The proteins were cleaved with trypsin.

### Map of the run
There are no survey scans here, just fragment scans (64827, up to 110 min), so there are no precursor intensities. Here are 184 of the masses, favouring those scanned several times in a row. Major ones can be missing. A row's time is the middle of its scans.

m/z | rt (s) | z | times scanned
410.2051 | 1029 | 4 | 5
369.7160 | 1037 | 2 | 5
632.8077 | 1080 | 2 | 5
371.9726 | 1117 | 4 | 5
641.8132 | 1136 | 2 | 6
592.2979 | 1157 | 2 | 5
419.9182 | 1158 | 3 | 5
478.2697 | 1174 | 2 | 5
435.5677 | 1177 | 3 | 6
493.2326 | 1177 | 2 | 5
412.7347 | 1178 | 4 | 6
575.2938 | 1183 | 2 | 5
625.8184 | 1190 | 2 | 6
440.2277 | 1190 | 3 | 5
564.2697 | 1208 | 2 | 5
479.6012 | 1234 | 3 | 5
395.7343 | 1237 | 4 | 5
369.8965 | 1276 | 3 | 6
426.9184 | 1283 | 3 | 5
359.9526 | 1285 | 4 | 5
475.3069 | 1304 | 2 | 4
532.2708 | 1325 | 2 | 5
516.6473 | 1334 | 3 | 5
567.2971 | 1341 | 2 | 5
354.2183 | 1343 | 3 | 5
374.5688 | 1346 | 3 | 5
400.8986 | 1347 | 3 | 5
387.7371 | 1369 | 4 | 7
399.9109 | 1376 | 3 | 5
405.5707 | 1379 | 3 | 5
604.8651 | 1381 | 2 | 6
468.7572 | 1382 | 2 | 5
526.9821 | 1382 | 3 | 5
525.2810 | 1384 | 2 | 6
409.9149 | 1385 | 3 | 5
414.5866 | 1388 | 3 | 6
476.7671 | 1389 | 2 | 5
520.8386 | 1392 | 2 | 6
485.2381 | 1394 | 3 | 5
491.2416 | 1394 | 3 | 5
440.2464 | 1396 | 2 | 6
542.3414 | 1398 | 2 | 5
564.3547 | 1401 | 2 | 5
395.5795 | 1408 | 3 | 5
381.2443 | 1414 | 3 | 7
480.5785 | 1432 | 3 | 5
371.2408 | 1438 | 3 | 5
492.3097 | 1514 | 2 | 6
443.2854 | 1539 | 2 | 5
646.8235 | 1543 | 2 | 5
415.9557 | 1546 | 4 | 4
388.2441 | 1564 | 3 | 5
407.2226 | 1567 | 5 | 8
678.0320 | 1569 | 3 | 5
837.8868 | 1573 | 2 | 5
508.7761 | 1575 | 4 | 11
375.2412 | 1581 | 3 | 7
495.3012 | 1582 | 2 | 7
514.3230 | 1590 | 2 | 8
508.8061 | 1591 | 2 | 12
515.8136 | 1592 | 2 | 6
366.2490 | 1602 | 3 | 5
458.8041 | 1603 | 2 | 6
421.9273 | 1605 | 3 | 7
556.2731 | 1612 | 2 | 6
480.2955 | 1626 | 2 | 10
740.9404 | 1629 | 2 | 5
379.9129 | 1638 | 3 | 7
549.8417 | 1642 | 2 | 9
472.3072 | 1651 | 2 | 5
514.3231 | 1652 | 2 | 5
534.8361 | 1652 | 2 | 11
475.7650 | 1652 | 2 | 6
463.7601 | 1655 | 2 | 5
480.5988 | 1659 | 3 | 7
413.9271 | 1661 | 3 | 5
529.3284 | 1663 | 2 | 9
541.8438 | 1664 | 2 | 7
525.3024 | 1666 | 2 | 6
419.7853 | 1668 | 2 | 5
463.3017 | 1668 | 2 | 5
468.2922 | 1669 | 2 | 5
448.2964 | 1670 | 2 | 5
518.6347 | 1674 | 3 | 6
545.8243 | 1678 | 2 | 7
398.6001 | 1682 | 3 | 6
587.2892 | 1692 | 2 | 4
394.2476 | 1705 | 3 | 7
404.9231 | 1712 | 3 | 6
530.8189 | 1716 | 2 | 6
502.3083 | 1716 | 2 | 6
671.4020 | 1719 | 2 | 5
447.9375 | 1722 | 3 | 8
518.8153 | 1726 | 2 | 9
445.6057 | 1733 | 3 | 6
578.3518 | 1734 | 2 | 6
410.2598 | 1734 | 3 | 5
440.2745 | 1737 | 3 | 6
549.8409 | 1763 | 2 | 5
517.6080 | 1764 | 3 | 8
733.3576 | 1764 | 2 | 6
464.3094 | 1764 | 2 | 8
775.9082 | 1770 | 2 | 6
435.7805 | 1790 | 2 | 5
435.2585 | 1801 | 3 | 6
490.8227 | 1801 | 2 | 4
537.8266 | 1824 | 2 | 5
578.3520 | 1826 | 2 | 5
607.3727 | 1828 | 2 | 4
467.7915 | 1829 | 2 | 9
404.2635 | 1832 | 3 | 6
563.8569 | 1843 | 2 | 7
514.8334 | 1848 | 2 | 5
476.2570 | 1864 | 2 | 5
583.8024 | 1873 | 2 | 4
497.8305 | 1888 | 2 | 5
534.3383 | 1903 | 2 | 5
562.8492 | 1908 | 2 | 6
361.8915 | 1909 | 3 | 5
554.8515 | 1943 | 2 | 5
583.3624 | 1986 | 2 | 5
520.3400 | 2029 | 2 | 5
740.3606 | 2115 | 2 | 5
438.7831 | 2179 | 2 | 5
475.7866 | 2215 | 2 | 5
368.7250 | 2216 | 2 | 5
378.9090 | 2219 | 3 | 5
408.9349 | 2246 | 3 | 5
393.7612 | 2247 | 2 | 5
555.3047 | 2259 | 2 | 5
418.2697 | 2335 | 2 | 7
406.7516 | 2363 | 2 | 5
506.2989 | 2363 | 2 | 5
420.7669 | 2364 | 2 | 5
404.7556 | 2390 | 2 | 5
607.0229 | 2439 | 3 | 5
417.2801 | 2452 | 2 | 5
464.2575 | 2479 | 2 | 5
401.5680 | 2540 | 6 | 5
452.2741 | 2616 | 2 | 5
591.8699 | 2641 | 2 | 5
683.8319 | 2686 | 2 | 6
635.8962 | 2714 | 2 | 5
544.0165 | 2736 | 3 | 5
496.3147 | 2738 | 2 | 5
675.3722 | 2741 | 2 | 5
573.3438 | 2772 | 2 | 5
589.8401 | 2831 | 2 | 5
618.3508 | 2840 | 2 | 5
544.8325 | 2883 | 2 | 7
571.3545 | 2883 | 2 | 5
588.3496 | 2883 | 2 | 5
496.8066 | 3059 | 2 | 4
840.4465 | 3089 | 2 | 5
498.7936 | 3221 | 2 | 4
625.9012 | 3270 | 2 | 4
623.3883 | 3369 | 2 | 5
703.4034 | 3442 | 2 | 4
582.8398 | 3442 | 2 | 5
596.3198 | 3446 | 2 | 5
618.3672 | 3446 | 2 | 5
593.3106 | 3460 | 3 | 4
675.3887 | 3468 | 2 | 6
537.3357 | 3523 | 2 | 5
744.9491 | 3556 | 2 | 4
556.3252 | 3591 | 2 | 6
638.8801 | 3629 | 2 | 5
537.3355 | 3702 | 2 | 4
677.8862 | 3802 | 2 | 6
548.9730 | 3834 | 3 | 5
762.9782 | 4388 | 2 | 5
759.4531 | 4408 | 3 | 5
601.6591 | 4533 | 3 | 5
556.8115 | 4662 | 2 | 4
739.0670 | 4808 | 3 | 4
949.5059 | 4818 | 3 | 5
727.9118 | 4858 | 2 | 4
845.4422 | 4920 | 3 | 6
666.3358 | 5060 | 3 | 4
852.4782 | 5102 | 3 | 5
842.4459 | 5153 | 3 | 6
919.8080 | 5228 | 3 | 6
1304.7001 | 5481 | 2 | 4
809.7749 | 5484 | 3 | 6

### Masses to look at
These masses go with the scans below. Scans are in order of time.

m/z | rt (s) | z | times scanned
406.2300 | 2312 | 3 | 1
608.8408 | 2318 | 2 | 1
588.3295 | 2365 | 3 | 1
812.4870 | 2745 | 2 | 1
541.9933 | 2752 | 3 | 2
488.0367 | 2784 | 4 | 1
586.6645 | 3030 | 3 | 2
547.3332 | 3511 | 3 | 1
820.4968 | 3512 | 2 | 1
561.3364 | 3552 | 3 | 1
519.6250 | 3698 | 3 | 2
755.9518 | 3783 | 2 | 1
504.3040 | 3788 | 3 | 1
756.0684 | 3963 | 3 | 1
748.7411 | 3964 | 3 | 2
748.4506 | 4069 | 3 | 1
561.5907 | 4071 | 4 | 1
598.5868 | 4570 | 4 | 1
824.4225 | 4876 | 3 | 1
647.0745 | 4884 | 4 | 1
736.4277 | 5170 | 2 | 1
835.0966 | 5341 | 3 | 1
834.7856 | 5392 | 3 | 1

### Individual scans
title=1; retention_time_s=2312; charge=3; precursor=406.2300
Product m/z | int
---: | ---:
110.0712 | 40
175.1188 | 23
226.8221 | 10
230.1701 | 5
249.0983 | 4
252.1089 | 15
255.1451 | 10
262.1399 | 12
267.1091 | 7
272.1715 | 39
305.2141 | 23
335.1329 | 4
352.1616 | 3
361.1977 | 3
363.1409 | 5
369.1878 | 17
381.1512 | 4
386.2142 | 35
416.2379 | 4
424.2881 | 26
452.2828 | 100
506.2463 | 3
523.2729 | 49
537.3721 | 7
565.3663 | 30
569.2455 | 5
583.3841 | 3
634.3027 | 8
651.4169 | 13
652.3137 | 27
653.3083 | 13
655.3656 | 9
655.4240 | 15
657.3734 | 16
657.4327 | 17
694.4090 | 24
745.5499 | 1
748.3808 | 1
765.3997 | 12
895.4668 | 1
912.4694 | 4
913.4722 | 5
Peptide call: [TMTpro]-FIEHNPR
Conf.: 0.99
Peak annotations:
- 110.0712: immonium H
- 175.1188: y1
- 249.0983: internal EH-H2O
- 252.1089: internal HN
- 255.1451: y2-NH3
- 262.1399: y4++
- 267.1091: internal EH
- 272.1715: y2
- 305.2141: intact tag
- 363.1409: internal EHN-H2O
- 369.1878: y3-NH3
- 381.1512: internal EHN
- 386.2142: y3
- 416.2379: b4++
- 424.2881: a1
- 452.2828: b1
- 506.2463: y4-NH3
- 523.2729: y4
- 537.3721: a2
- 565.3663: b2
- 634.3027: y5-H2O
- 652.3137: y5
- 694.4090: b3
- 765.3997: y6

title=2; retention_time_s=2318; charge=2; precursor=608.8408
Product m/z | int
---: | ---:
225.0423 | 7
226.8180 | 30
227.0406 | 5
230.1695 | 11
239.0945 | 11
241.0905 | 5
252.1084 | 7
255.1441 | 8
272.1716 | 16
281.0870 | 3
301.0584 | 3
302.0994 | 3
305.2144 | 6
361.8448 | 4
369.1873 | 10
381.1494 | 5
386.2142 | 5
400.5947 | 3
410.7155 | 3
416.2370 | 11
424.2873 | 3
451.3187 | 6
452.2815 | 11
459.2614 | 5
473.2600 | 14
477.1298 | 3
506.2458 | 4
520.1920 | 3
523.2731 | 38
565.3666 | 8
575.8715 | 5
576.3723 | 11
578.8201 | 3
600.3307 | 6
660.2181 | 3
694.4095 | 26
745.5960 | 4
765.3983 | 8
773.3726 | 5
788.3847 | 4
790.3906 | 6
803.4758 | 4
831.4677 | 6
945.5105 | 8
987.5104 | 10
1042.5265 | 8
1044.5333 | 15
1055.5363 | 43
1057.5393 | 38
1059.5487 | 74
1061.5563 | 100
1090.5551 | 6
The same neutral mass as scan 1, at another charge and at about the same time. Shared peaks include that scan's b1, b2, b3, b4++, y2, y3, y4 and y6.
Peptide call: [TMTpro]-FIEHNPR
Conf.: 0.99
Peak annotations:
- 255.1441: y2-NH3
- 272.1716: y2
- 305.2144: intact tag
- 369.1873: y3-NH3
- 381.1494: internal EHN
- 386.2142: y3
- 416.2370: b4++
- 424.2873: a1
- 452.2815: b1
- 473.2600: b5++
- 506.2458: y4-NH3
- 523.2731: y4
- 565.3666: b2
- 600.3307: p-NH3++
- 694.4095: b3
- 765.3983: y6
- 803.4758: a4
- 831.4677: b4
- 945.5105: b5

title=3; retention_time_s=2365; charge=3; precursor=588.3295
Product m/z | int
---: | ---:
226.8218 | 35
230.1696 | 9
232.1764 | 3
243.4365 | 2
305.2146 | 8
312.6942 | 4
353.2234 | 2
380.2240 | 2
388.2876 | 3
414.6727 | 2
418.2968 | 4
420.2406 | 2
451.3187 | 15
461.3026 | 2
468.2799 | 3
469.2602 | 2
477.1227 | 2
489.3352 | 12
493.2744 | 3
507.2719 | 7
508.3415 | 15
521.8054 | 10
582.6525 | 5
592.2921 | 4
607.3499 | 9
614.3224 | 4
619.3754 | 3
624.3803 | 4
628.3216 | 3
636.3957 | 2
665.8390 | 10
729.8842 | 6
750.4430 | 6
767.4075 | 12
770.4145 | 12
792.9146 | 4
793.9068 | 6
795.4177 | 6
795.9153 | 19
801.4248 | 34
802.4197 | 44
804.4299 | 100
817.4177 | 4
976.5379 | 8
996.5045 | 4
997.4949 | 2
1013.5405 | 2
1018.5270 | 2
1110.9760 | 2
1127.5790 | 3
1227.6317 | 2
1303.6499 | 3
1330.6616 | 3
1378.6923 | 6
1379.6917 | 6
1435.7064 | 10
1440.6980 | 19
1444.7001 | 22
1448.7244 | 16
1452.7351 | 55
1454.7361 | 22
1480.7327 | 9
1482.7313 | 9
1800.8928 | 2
Peptide call: [TMTpro]-YRYPENQGK[TMTpro]
Conf.: 0.99
Peak annotations:
- 305.2146: intact tag
- 312.6942: b2++
- 451.3187: y1
- 468.2799: b1
- 507.2719: b5++
- 508.3415: y2
- 582.6525: p-NH3+++
- 607.3499: b2-NH3
- 619.3754: y3-NH3
- 624.3803: b2
- 628.3216: b7++
- 636.3957: y3
- 750.4430: y4
- 770.4145: b3-NH3
- 976.5379: y6
- 996.5045: b5-NH3
- 1013.5405: b5
- 1127.5790: b6

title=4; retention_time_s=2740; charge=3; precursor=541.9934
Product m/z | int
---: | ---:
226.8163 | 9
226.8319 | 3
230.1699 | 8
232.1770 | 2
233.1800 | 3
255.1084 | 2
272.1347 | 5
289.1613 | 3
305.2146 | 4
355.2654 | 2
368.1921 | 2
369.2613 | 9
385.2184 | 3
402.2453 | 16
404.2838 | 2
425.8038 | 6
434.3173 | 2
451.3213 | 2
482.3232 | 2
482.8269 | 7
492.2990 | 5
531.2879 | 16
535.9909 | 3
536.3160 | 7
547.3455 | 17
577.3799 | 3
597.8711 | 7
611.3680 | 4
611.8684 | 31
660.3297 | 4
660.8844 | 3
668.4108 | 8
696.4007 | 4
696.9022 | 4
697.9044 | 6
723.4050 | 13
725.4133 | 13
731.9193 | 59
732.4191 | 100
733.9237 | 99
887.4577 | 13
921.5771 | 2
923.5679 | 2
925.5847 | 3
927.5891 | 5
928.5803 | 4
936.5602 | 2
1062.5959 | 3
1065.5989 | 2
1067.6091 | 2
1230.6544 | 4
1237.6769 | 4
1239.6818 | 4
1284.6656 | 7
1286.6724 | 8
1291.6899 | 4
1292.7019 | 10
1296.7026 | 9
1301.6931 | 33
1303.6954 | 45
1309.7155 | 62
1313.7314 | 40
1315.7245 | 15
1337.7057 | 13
Peptide call: [TMTpro]-K[TMTpro]LNEELNR
Conf.: 0.99
Peak annotations:
- 272.1347: y2-NH3
- 289.1613: y2
- 305.2146: intact tag
- 369.2613: b1++
- 385.2184: y3-NH3
- 402.2453: y3
- 425.8038: b2++
- 482.8269: b3++
- 531.2879: y4
- 535.9909: p-H2O+++
- 536.3160: p-NH3+++
- 547.3455: b4++
- 611.8684: b5++
- 660.3297: y5
- 668.4108: b6++
- 887.4577: y7

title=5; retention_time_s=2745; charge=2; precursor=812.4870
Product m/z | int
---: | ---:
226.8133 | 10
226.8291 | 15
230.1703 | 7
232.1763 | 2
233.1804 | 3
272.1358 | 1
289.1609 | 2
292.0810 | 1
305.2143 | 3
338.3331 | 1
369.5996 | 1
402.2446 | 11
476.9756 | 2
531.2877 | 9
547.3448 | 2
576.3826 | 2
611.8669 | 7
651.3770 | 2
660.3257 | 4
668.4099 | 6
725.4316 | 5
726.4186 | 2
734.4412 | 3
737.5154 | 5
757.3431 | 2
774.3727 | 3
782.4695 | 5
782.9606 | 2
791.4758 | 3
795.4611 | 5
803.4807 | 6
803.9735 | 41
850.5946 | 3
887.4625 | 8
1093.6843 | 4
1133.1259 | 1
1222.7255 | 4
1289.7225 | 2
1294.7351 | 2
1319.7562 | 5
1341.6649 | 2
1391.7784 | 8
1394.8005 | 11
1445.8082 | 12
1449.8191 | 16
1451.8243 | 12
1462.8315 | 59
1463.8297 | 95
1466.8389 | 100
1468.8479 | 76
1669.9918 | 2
The same neutral mass as scan 4, at another charge and at about the same time. Recurring here: scan 4's b4++, b5++, b6++, y2, y3, y4, y5 and y7.
Peptide call: [TMTpro]-K[TMTpro]LNEELNR
Conf.: 0.99
Peak annotations:
- 272.1358: y2-NH3
- 289.1609: y2
- 305.2143: intact tag
- 402.2446: y3
- 531.2877: y4
- 547.3448: b4++
- 611.8669: b5++
- 660.3257: y5
- 668.4099: b6++
- 725.4316: b7++
- 737.5154: b1
- 757.3431: y6-NH3
- 774.3727: y6
- 803.4807: p-H2O++
- 803.9735: p-NH3++
- 850.5946: b2
- 887.4625: y7
- 1093.6843: b4
- 1222.7255: b5

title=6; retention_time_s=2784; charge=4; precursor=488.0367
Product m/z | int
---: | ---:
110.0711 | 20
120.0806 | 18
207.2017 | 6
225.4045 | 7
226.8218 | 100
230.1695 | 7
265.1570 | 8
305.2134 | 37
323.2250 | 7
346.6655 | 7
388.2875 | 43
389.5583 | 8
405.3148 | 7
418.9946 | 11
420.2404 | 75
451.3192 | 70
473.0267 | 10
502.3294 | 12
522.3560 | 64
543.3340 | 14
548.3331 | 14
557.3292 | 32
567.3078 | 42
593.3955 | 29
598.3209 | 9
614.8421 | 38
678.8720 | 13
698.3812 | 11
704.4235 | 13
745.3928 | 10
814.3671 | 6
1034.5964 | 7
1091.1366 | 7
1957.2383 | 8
Peptide call: [TMTpro]-DFNK[TMTpro]DQAAK[TMTpro]
Conf.: 0.99
Peak annotations:
- 120.0806: immonium F
- 305.2134: intact tag
- 420.2404: b1
- 451.3192: y1
- 522.3560: y2
- 548.3331: internal K[TMTpro]D
- 557.3292: b4++
- 567.3078: b2
- 593.3955: y3
- 614.8421: b5++
- 678.8720: b6++
- 704.4235: y4-NH3

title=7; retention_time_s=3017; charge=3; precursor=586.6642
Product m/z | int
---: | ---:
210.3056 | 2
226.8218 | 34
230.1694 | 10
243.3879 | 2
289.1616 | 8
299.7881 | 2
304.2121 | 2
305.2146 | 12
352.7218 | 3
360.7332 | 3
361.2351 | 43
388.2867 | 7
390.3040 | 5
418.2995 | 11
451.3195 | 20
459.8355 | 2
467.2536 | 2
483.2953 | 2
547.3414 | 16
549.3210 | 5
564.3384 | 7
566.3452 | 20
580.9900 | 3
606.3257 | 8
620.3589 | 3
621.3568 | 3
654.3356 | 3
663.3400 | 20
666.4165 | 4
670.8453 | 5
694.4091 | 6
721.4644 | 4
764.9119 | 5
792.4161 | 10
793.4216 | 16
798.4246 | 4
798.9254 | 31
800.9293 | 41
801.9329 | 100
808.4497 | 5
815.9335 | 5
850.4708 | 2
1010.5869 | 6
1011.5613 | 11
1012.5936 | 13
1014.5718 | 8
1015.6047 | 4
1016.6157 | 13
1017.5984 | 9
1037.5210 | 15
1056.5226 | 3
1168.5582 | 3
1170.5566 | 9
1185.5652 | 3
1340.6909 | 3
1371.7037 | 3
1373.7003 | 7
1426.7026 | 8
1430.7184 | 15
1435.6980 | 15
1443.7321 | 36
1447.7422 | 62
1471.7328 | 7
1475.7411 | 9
Peptide call: [TMTpro]-LEFNNDNRK[TMTpro]
Conf.: 0.99
Peak annotations:
- 304.2121: y2++
- 305.2146: intact tag
- 352.7218: y3-NH3++
- 361.2351: y3++
- 390.3040: a1
- 418.2995: b1
- 451.3195: y1
- 467.2536: y5-NH3++
- 547.3414: b2
- 580.9900: p-NH3+++
- 606.3257: y7++
- 654.3356: b8++
- 666.4165: a3
- 670.8453: y8++
- 694.4091: b3
- 721.4644: y3
- 808.4497: b4
- 1037.5210: b6
- 1340.6909: y8

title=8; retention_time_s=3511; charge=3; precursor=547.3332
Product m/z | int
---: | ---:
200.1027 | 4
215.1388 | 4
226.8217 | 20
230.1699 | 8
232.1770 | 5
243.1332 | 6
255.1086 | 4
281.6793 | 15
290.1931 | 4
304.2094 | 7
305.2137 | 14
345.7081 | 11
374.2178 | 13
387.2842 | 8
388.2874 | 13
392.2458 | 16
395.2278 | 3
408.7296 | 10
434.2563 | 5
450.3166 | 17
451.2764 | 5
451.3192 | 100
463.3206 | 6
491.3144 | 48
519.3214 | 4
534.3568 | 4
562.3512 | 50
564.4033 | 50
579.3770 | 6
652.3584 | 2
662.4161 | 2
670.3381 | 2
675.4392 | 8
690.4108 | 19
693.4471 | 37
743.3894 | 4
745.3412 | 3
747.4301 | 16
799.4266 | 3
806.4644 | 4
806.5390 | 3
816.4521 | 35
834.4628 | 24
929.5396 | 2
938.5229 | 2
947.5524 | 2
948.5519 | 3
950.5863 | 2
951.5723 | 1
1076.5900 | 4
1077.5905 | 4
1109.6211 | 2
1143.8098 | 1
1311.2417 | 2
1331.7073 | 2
Peptide call: [TMTpro]-SVAQGSIEIK[TMTpro]
Conf.: 0.99
Peak annotations:
- 200.1027: internal AQ
- 215.1388: internal IE-CO
- 243.1332: internal IE
- 305.2137: intact tag
- 392.2458: b1
- 451.3192: y1
- 463.3206: a2
- 491.3144: b2
- 534.3568: a3
- 562.3512: b3
- 564.4033: y2
- 662.4161: a4
- 675.4392: y3-H2O
- 690.4108: b4
- 693.4471: y3
- 747.4301: b5
- 806.4644: a6
- 816.4521: b6-H2O
- 834.4628: b6
- 929.5396: b7-H2O
- 947.5524: b7
- 950.5863: y6
- 1076.5900: b8
- 1077.5905: b8 isotope

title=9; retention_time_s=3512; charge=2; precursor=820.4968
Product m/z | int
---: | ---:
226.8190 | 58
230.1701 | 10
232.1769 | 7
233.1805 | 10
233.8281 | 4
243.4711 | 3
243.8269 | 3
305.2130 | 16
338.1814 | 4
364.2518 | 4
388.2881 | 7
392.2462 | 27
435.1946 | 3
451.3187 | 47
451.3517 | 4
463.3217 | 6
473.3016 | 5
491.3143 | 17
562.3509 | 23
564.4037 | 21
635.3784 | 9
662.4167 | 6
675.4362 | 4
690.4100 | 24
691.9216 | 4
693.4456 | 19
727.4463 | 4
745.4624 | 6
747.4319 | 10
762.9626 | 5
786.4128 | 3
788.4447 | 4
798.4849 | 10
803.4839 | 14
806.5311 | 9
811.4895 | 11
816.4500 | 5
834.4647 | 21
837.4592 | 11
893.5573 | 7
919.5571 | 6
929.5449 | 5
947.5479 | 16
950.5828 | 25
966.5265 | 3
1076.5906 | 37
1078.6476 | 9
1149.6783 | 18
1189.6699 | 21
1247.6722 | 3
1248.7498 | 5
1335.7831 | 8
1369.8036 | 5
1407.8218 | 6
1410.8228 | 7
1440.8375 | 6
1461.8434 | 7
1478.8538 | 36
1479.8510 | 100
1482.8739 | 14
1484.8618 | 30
Same neutral mass as scan 8, at another charge and at about the same time. Shared peaks include that scan's b5, b6, b7, b8, y1, y2, y3 and y6.
Peptide call: [TMTpro]-SVAQGSIEIK[TMTpro]
Conf.: 0.99
Peak annotations:
- 305.2130: intact tag
- 364.2518: a1
- 392.2462: b1
- 451.3187: y1
- 463.3217: a2
- 473.3016: b2-H2O
- 491.3143: b2
- 562.3509: b3
- 564.4037: y2
- 662.4167: a4
- 675.4362: y3-H2O
- 690.4100: b4
- 693.4456: y3
- 747.4319: b5
- 806.5311: y4
- 811.4895: p-H2O++
- 816.4500: b6-H2O
- 834.4647: b6
- 893.5573: y5
- 919.5571: a7
- 929.5449: b7-H2O
- 947.5479: b7
- 950.5828: y6
- 1076.5906: b8
- 1078.6476: y7
- 1149.6783: y8
- 1189.6699: b9
- 1248.7498: y9

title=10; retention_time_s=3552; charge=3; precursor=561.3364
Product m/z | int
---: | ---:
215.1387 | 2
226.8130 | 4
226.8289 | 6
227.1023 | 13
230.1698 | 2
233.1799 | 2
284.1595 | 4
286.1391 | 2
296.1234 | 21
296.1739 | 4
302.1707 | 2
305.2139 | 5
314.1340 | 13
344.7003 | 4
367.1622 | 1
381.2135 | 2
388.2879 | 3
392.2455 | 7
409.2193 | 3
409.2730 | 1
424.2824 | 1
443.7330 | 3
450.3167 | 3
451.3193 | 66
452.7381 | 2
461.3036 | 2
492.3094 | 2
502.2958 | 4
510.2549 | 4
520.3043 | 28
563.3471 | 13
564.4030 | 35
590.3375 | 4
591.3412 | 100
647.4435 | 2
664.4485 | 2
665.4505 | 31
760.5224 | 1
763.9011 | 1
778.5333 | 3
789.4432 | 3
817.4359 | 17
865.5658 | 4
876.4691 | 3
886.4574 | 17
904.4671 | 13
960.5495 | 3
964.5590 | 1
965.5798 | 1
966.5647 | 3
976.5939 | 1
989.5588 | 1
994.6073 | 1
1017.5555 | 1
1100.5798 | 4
Peptide call: [TMTpro]-SQAPESLTLK[TMTpro]
Conf.: 0.99
Peak annotations:
- 215.1387: internal LT
- 227.1023: internal PE
- 284.1595: internal SLT-H2O
- 296.1234: internal PES-H2O
- 302.1707: internal SLT
- 305.2139: intact tag
- 314.1340: internal PES
- 392.2455: b1
- 424.2824: y5-H2O++
- 451.3193: y1
- 492.3094: a2
- 502.2958: b2-H2O
- 520.3043: b2
- 563.3471: a3
- 564.4030: y2
- 591.3412: b3
- 647.4435: y3-H2O
- 665.4505: y3
- 760.5224: y4-H2O
- 778.5333: y4
- 789.4432: a5
- 817.4359: b5
- 865.5658: y5
- 876.4691: a6
- 886.4574: b6-H2O
- 904.4671: b6
- 976.5939: y6-H2O
- 989.5588: a7
- 994.6073: y6
- 1017.5555: b7
- 1100.5798: b8-H2O

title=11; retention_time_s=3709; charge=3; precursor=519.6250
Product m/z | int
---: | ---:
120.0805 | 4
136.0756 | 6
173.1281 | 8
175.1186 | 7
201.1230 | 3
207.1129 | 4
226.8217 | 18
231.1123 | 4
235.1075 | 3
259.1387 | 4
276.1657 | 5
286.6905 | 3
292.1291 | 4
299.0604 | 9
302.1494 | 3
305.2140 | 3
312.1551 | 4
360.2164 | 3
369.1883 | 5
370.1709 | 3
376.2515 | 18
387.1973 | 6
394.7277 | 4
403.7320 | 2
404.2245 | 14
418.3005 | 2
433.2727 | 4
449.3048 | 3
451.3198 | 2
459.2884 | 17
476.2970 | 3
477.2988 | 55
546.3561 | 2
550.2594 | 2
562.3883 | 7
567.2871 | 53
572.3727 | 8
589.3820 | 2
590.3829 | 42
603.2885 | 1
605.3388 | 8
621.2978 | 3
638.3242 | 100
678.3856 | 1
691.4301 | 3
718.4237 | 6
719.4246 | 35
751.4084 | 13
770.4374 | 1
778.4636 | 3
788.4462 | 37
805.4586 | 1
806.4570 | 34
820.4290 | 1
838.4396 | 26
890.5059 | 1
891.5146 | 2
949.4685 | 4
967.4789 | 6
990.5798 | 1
Peptide call: [TMTpro]-ATLESIAYQTR
Conf.: 0.99
Peak annotations:
- 136.0756: immonium Y
- 173.1281: internal SI-CO
- 175.1186: y1
- 201.1230: internal SI
- 207.1129: internal AY-CO
- 235.1075: internal AY
- 259.1387: y2-NH3
- 276.1657: y2
- 292.1291: internal YQ
- 305.2140: intact tag
- 376.2515: b1
- 387.1973: y3-NH3
- 404.2245: y3
- 449.3048: a2
- 459.2884: b2-H2O
- 477.2988: b2
- 550.2594: y4-NH3
- 562.3883: a3
- 567.2871: y4
- 572.3727: b3-H2O
- 590.3829: b3
- 621.2978: y5-NH3
- 638.3242: y5
- 691.4301: a4
- 719.4246: b4
- 751.4084: y6
- 778.4636: a5
- 788.4462: b5-H2O
- 806.4570: b5
- 820.4290: y7-H2O
- 838.4396: y7
- 949.4685: y8-H2O
- 967.4789: y8
- 990.5798: b7

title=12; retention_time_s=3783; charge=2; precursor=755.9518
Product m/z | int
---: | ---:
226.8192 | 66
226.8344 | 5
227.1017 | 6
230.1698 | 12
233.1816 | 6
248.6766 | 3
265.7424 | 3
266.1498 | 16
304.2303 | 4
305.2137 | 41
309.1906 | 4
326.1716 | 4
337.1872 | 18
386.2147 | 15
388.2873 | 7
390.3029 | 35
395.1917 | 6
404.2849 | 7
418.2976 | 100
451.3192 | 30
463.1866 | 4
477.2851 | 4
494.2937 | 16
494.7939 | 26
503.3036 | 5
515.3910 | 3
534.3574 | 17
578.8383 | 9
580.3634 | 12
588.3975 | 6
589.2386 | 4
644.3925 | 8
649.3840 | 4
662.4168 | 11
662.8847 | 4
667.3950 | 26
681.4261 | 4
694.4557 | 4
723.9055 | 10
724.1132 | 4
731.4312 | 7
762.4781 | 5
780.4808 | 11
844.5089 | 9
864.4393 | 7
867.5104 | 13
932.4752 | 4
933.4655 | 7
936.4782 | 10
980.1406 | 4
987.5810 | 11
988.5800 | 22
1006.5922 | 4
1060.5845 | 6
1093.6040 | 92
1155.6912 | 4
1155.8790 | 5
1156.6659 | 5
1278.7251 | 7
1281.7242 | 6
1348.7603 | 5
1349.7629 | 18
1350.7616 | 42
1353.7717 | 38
Peptide call: [TMTpro]-LPESLSEK[TMTpro]
Conf.: 0.99
Peak annotations:
- 305.2137: intact tag
- 390.3029: a1
- 418.2976: b1
- 451.3192: y1
- 580.3634: y2
- 644.3925: b3
- 649.3840: y3-H2O
- 667.3950: y3
- 731.4312: b4
- 780.4808: y4
- 844.5089: b5
- 867.5104: y5
- 1060.5845: b7
- 1093.6040: y7

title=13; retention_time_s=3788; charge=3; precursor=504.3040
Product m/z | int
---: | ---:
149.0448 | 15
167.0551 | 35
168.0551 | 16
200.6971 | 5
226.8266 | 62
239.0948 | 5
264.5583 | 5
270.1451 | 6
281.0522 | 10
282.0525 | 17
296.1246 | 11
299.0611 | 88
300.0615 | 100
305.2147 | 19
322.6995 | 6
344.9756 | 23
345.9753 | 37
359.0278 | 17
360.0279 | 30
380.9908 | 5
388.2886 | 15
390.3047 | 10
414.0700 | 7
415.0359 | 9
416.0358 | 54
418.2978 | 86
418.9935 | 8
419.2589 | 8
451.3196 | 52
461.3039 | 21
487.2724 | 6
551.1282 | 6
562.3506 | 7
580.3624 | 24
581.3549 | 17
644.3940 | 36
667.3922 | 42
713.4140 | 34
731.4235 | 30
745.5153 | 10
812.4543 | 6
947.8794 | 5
The same neutral mass as scan 12, in a different charge state and at about the same time. The peaks in common include scan 12's b1, b3, b4, y1, y2 and y3.
Peptide call: [TMTpro]-LPESLSEK[TMTpro]
Conf.: 0.99
Peak annotations:
- 305.2147: intact tag
- 390.3047: a1
- 418.2978: b1
- 451.3196: y1
- 562.3506: y2-H2O
- 580.3624: y2
- 644.3940: b3
- 667.3922: y3
- 713.4140: b4-H2O
- 731.4235: b4

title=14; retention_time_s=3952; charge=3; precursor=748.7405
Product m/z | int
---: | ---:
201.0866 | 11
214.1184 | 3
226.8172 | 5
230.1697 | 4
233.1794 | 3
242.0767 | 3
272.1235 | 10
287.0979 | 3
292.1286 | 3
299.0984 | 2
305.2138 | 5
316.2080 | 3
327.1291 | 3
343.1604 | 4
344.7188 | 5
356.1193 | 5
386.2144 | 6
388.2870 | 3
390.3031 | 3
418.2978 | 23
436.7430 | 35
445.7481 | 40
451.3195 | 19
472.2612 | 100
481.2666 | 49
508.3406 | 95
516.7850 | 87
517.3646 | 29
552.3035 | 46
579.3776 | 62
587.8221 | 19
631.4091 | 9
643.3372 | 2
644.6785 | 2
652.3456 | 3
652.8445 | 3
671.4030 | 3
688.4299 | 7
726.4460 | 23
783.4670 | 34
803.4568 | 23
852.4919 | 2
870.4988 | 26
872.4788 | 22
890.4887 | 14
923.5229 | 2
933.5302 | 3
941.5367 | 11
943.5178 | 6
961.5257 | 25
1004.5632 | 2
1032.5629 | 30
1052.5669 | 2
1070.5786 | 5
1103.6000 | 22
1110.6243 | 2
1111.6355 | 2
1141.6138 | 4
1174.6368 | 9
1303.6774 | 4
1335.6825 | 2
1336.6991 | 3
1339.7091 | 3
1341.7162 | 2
Peptide call: [TMTpro]-IVGGGDSAAAAEASGFAGK[TMTpro]
Conf.: 0.99
Peak annotations:
- 201.0866: internal AE
- 214.1184: internal VGG
- 272.1235: internal AAE
- 287.0979: internal GGGD
- 292.1286: internal SGF
- 305.2138: intact tag
- 343.1604: internal AAAE
- 390.3031: a1
- 418.2978: b1
- 451.3195: y1
- 508.3406: y2
- 517.3646: b2
- 579.3776: y3
- 631.4091: b4
- 688.4299: b5
- 726.4460: y4
- 783.4670: y5
- 803.4568: b6
- 852.4919: y6-H2O
- 870.4988: y6
- 872.4788: b7-H2O
- 890.4887: b7
- 923.5229: y7-H2O
- 933.5302: a8
- 941.5367: y7
- 943.5178: b8-H2O
- 961.5257: b8
- 1004.5632: a9
- 1032.5629: b9
- 1052.5669: y8-H2O
- 1070.5786: y8
- 1103.6000: b10
- 1141.6138: y9
- 1174.6368: b11
- 1303.6774: b12

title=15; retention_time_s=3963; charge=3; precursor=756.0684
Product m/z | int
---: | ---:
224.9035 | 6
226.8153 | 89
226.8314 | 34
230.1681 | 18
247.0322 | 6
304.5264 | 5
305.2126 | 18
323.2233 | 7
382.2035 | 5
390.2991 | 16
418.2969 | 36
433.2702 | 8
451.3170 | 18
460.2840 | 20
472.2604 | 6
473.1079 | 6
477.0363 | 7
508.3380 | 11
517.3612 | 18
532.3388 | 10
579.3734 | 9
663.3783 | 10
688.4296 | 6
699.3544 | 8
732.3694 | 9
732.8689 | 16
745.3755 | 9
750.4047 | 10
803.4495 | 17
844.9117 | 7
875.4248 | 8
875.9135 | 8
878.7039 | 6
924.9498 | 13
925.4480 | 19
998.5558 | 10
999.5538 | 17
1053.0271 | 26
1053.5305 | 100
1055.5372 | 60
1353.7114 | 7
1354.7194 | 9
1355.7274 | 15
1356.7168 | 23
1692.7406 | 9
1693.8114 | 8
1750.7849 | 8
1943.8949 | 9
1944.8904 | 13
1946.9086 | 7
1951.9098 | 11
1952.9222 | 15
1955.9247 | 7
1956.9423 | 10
Peptide call: [TMTpro]-IVGGGDSAAAAEASGFAGK[TMTpro], carrying a sodium ion in place of a proton (+21.982 Da) at an undetermined site
Conf.: 0.40
Peak annotations:
- 305.2126: intact tag
- 390.2991: a1
- 418.2969: b1
- 451.3170: y1
- 508.3380: y2
- 517.3612: b2
- 579.3734: y3
- 688.4296: b5
- 732.3694: y13++
- 732.8689: y13++ isotope
- 803.4495: b6
- 875.4248: y17++
- 924.9498: y18++
- 925.4480: y18++ isotope

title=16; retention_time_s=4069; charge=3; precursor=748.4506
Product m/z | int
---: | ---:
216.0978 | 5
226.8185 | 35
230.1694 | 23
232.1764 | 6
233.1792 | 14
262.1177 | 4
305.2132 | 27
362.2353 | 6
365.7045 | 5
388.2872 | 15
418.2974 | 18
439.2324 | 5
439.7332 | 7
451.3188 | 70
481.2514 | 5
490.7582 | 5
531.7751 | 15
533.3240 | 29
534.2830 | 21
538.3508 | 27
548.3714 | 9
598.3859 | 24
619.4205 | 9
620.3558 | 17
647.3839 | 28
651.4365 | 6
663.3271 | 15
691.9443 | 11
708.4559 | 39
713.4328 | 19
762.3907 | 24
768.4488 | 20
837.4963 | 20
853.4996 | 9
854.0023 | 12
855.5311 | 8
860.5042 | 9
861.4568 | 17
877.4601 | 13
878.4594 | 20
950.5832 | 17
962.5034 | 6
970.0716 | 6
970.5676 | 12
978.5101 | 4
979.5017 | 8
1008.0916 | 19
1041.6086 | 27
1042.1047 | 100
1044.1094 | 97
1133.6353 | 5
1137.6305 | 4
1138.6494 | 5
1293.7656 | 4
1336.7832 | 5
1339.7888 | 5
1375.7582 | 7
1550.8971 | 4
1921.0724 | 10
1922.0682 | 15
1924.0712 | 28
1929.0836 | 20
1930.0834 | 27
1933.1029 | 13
Peptide call: [TMTpro]-GGDEVVK[TMTpro]LEGLSK[TMTpro]
Conf.: 0.99
Peak annotations:
- 305.2132: intact tag
- 362.2353: b1
- 451.3188: y1
- 534.2830: b3
- 538.3508: y2
- 647.3839: b7++
- 651.4365: y3
- 663.3271: b4
- 691.9443: y7++
- 708.4559: y4
- 762.3907: b5
- 768.4488: b9++
- 837.4963: y5
- 853.4996: b11++
- 854.0023: b11++ isotope
- 855.5311: y10++
- 861.4568: b6
- 950.5832: y6
- 1293.7656: b7

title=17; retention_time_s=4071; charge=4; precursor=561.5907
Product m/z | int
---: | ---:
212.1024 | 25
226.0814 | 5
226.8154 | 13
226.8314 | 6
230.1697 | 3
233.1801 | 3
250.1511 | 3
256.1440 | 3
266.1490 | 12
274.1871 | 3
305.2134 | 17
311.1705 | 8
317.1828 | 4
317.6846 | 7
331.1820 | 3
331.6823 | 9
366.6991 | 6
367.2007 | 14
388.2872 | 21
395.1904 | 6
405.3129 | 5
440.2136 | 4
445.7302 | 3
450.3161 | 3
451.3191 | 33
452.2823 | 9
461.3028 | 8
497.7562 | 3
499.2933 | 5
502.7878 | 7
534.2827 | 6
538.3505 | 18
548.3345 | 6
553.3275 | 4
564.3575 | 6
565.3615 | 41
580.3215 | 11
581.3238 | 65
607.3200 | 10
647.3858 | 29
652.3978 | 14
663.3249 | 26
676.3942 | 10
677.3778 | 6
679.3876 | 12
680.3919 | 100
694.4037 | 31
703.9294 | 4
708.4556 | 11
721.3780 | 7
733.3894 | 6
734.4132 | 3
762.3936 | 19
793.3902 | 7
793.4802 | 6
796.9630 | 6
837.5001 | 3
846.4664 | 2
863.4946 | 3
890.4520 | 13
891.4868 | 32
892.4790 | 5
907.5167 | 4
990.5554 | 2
Same neutral mass as scan 16, at another charge and at about the same time. Recurring here: that scan's b3, b4, b5, b7++, y1, y2, y4 and y5.
Peptide call: [TMTpro]-GGDEVVK[TMTpro]LEGLSK[TMTpro]
Conf.: 0.99
Peak annotations:
- 305.2134: intact tag
- 451.3191: y1
- 534.2827: b3
- 538.3505: y2
- 647.3858: b7++
- 663.3249: b4
- 703.9294: b8++
- 708.4556: y4
- 762.3936: b5
- 796.9630: b10++
- 837.5001: y5
Probably co-isolated: [TMTpro]-FEVPNVENK[TMTpro] (3+, m/z 561.99): y2 565.3615, b2 581.3238, b3 680.3919, y3 694.4037, b5 891.4868, y5 907.5167, b6 990.5554

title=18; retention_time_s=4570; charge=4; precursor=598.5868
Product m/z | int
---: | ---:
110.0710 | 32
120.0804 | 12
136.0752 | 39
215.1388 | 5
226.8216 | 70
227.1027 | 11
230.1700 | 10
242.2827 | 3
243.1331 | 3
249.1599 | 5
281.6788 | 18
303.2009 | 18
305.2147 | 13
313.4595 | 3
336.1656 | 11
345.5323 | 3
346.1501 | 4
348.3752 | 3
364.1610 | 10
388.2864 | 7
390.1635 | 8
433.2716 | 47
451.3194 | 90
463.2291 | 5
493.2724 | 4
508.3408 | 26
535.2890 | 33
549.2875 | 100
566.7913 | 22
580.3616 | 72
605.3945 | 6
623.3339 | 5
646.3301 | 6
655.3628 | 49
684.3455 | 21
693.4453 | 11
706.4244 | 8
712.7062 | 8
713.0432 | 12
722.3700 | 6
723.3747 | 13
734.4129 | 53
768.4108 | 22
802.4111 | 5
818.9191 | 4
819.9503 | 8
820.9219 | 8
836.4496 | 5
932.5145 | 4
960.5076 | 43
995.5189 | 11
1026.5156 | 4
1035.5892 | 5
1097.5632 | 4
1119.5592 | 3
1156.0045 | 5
Peptide call: [TMTpro]-QPGFPEHVLPEYLEK[TMTpro]
Conf.: 0.99
Peak annotations:
- 110.0710: immonium H
- 120.0804: immonium F
- 136.0752: immonium Y
- 215.1388: internal LE-CO
- 227.1027: internal PE
- 243.1331: internal LE
- 281.6788: y2-H2O++
- 305.2147: intact tag
- 346.1501: internal PEH-H2O
- 364.1610: internal PEH
- 390.1635: internal PEY
- 433.2716: b1
- 451.3194: y1
- 463.2291: internal PEHV
- 549.2875: b7++
- 580.3616: y2
- 655.3628: b9++
- 693.4453: y3
- 734.4129: b4
- 768.4108: b11++
- 932.5145: a6
- 960.5076: b6
- 1097.5632: b7

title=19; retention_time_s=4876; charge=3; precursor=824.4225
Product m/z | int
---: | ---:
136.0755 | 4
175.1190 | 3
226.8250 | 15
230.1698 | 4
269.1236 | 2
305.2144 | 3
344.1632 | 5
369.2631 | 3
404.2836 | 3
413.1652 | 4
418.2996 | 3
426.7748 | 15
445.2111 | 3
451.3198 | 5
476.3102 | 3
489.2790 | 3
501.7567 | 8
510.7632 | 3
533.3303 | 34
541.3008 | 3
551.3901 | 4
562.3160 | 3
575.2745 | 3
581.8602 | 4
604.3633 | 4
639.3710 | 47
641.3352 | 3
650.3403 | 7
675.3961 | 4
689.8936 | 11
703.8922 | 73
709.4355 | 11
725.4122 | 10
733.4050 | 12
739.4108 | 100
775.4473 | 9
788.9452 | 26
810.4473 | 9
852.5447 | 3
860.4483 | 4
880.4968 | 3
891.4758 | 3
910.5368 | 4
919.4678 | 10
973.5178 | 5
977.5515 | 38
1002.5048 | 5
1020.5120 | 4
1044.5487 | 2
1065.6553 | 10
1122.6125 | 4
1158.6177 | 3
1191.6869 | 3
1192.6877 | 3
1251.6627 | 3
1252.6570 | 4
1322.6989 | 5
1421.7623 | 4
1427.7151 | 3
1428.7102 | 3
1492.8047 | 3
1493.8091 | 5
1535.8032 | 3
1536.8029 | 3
Peptide call: [TMTpro]-VYWGYAPNENLSNEELIR
Conf.: 0.90
Peak annotations:
- 136.0755: immonium Y
- 175.1190: y1
- 305.2144: intact tag
- 404.2836: b1
- 810.4473: b4
- 860.4483: y7
- 973.5178: b5
- 1044.5487: b6
- 1427.7151: y12
- 1428.7102: y12 isotope

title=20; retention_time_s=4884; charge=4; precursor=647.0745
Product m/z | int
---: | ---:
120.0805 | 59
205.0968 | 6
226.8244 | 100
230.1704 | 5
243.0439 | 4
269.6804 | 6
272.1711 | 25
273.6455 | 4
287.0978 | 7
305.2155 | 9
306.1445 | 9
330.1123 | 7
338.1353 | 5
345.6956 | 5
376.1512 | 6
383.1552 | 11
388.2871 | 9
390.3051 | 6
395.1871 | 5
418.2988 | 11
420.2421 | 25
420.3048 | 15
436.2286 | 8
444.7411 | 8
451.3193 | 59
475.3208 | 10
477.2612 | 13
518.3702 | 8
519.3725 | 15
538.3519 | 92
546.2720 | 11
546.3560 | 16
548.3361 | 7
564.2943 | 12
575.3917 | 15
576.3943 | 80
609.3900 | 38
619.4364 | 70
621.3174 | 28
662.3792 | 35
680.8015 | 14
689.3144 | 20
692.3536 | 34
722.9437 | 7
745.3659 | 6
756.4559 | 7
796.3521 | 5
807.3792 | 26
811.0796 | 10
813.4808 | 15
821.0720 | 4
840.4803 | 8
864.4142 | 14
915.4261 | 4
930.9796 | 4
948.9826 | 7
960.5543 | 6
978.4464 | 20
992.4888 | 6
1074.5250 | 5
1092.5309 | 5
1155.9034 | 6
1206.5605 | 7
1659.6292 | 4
Peptide call: [TMTpro]-N[Deamidated]GSGADGNLDNGFTFGFASK[TMTpro]
Conf.: 0.99
Peak annotations:
- 120.0805: immonium F
- 205.0968: internal GF
- 269.6804: y2++
- 287.0978: internal DGN
- 305.2155: intact tag
- 306.1445: internal GFT
- 420.2421: b1
- 451.3193: y1
- 477.2612: b2
- 538.3519: y2
- 564.2943: b3
- 609.3900: y3
- 621.3174: b4
- 692.3536: b5
- 756.4559: y4
- 807.3792: b6
- 813.4808: y5
- 864.4142: b7
- 960.5543: y6
- 978.4464: b8
- 1074.5250: y19-H2O++
- 1206.5605: b10

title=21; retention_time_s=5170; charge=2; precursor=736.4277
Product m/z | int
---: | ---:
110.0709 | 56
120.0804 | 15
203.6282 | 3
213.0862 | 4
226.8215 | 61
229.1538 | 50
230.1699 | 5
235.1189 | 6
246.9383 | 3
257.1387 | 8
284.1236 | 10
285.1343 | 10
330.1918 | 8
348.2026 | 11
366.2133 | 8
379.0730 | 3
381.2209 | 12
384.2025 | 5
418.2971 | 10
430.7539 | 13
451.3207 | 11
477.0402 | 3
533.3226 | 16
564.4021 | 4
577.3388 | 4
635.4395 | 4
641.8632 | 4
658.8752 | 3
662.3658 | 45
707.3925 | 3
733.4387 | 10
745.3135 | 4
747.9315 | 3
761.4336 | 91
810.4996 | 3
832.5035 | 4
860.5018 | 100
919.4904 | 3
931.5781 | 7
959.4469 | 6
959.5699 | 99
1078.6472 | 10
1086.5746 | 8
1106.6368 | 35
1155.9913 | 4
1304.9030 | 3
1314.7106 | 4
Peptide call: [TMTpro]-IDEVVVFHPL
Conf.: 0.99
Peak annotations:
- 110.0709: immonium H
- 120.0804: immonium F
- 229.1538: y2
- 235.1189: internal HP
- 257.1387: internal FH-CO
- 285.1343: internal FH
- 348.2026: y3-H2O
- 366.2133: y3
- 384.2025: internal VFH
- 418.2971: b1
- 533.3226: b2
- 662.3658: b3
- 733.4387: a4
- 761.4336: b4
- 832.5035: a5
- 860.5018: b5
- 931.5781: a6
- 959.5699: b6
- 1078.6472: a7
- 1106.6368: b7

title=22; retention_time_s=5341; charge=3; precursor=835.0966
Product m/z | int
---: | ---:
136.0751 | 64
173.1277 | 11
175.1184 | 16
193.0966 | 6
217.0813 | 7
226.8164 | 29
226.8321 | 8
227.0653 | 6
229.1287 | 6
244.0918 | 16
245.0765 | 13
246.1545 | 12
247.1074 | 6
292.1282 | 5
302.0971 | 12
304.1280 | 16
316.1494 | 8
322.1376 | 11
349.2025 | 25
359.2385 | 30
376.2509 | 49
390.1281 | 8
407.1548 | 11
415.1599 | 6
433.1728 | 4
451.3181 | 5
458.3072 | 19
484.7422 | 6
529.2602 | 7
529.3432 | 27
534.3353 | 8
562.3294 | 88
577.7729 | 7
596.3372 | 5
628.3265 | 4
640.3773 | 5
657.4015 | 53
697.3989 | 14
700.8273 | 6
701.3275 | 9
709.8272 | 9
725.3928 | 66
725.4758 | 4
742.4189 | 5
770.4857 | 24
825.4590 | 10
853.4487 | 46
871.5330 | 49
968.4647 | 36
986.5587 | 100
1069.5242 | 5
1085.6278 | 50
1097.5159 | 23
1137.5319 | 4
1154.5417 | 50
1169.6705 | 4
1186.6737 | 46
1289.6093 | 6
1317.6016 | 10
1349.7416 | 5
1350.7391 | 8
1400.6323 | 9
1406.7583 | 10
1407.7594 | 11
Peptide call: [TMTpro]-AWYQDEGYTVDTIQAVLAR
Conf.: 0.99
Peak annotations:
- 136.0751: immonium Y
- 175.1184: y1
- 217.0813: internal DT
- 227.0653: internal DE-H2O
- 229.1287: y2-NH3
- 244.0918: internal QD
- 245.0765: internal DE
- 246.1545: y2
- 292.1282: internal YQ
- 302.0971: internal DEG
- 304.1280: internal GYT-H2O
- 316.1494: internal TVD
- 322.1376: internal GYT
- 359.2385: y3
- 376.2509: b1
- 407.1548: internal YQD
- 458.3072: y4
- 529.3432: y5
- 534.3353: a2
- 562.3294: b2
- 640.3773: y6-NH3
- 657.4015: y6
- 697.3989: a3
- 725.3928: b3
- 770.4857: y7
- 825.4590: a4
- 853.4487: b4
- 871.5330: y8
- 986.5587: y9
- 1069.5242: a6
- 1085.6278: y10
- 1097.5159: b6
- 1154.5417: b7
- 1186.6737: y11
- 1289.6093: a8
- 1317.6016: b8
- 1349.7416: y12
- 1350.7391: y12 isotope
- 1400.6323: b9-H2O
- 1406.7583: y13
- 1407.7594: y13 isotope

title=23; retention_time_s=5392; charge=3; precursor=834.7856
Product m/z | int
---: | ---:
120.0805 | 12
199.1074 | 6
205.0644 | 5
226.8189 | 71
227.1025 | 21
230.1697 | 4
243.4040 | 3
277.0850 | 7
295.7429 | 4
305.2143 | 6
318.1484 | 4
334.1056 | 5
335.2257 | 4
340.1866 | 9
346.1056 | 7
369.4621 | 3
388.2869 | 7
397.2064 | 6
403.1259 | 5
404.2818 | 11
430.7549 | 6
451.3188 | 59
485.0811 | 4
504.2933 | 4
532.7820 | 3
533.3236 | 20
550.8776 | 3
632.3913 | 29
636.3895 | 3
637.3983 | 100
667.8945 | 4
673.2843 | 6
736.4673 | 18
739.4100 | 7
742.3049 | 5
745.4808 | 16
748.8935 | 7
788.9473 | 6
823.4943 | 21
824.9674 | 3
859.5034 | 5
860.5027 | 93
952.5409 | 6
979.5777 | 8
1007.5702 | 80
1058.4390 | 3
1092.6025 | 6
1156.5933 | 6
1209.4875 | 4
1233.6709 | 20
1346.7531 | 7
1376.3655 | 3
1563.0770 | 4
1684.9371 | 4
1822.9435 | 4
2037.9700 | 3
Peptide call: [TMTpro]-VEVLDFPELGM[Oxidation]ESVWK[TMTpro]
Conf.: 0.99
Peak annotations:
- 120.0805: immonium F
- 199.1074: internal PE-CO
- 205.0644: internal GM[Oxidation]
- 227.1025: internal PE
- 277.0850: internal M[Oxidation]E
- 305.2143: intact tag
- 318.1484: internal LGM[Oxidation]
- 334.1056: internal GM[Oxidation]E
- 340.1866: internal PEL
- 397.2064: internal PELG
- 404.2818: b1
- 451.3188: y1
- 533.3236: b2
- 632.3913: b3
- 637.3983: y2
- 673.2843: internal PELGM[Oxidation]E
- 736.4673: y3
- 745.4808: b4
- 823.4943: y4
- 860.5027: b5
- 952.5409: y5
- 979.5777: a6
- 1007.5702: b6
- 1092.6025: y7-CH4SO
- 1156.5933: y7
- 1233.6709: b8
- 1346.7531: b9

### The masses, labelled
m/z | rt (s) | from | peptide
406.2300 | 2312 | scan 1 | [TMTpro]-FIEHNPR
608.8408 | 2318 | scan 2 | [TMTpro]-FIEHNPR
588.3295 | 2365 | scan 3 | [TMTpro]-YRYPENQGK[TMTpro]
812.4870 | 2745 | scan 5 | [TMTpro]-K[TMTpro]LNEELNR
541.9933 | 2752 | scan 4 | [TMTpro]-K[TMTpro]LNEELNR
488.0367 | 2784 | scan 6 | [TMTpro]-DFNK[TMTpro]DQAAK[TMTpro]
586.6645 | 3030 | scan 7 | [TMTpro]-LEFNNDNRK[TMTpro]
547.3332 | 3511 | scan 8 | [TMTpro]-SVAQGSIEIK[TMTpro]
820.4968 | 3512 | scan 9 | [TMTpro]-SVAQGSIEIK[TMTpro]
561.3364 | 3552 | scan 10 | [TMTpro]-SQAPESLTLK[TMTpro]
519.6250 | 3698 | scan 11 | [TMTpro]-ATLESIAYQTR
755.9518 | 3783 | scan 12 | [TMTpro]-LPESLSEK[TMTpro]
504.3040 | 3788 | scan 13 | [TMTpro]-LPESLSEK[TMTpro]
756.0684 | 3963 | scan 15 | [TMTpro]-IVGGGDSAAAAEASGFAGK[TMTpro] with a sodium ion in place of a proton (+21.982 Da); the site is not settled (only a guess)
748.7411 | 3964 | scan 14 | [TMTpro]-IVGGGDSAAAAEASGFAGK[TMTpro]
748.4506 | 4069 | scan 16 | [TMTpro]-GGDEVVK[TMTpro]LEGLSK[TMTpro]
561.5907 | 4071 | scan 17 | [TMTpro]-GGDEVVK[TMTpro]LEGLSK[TMTpro]
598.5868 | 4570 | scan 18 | [TMTpro]-QPGFPEHVLPEYLEK[TMTpro]
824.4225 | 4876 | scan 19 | [TMTpro]-VYWGYAPNENLSNEELIR
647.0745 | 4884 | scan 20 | [TMTpro]-N[Deamidated]GSGADGNLDNGFTFGFASK[TMTpro]
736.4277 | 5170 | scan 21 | [TMTpro]-IDEVVVFHPL
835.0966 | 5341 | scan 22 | [TMTpro]-AWYQDEGYTVDTIQAVLAR
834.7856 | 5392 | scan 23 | [TMTpro]-VEVLDFPELGM[Oxidation]ESVWK[TMTpro]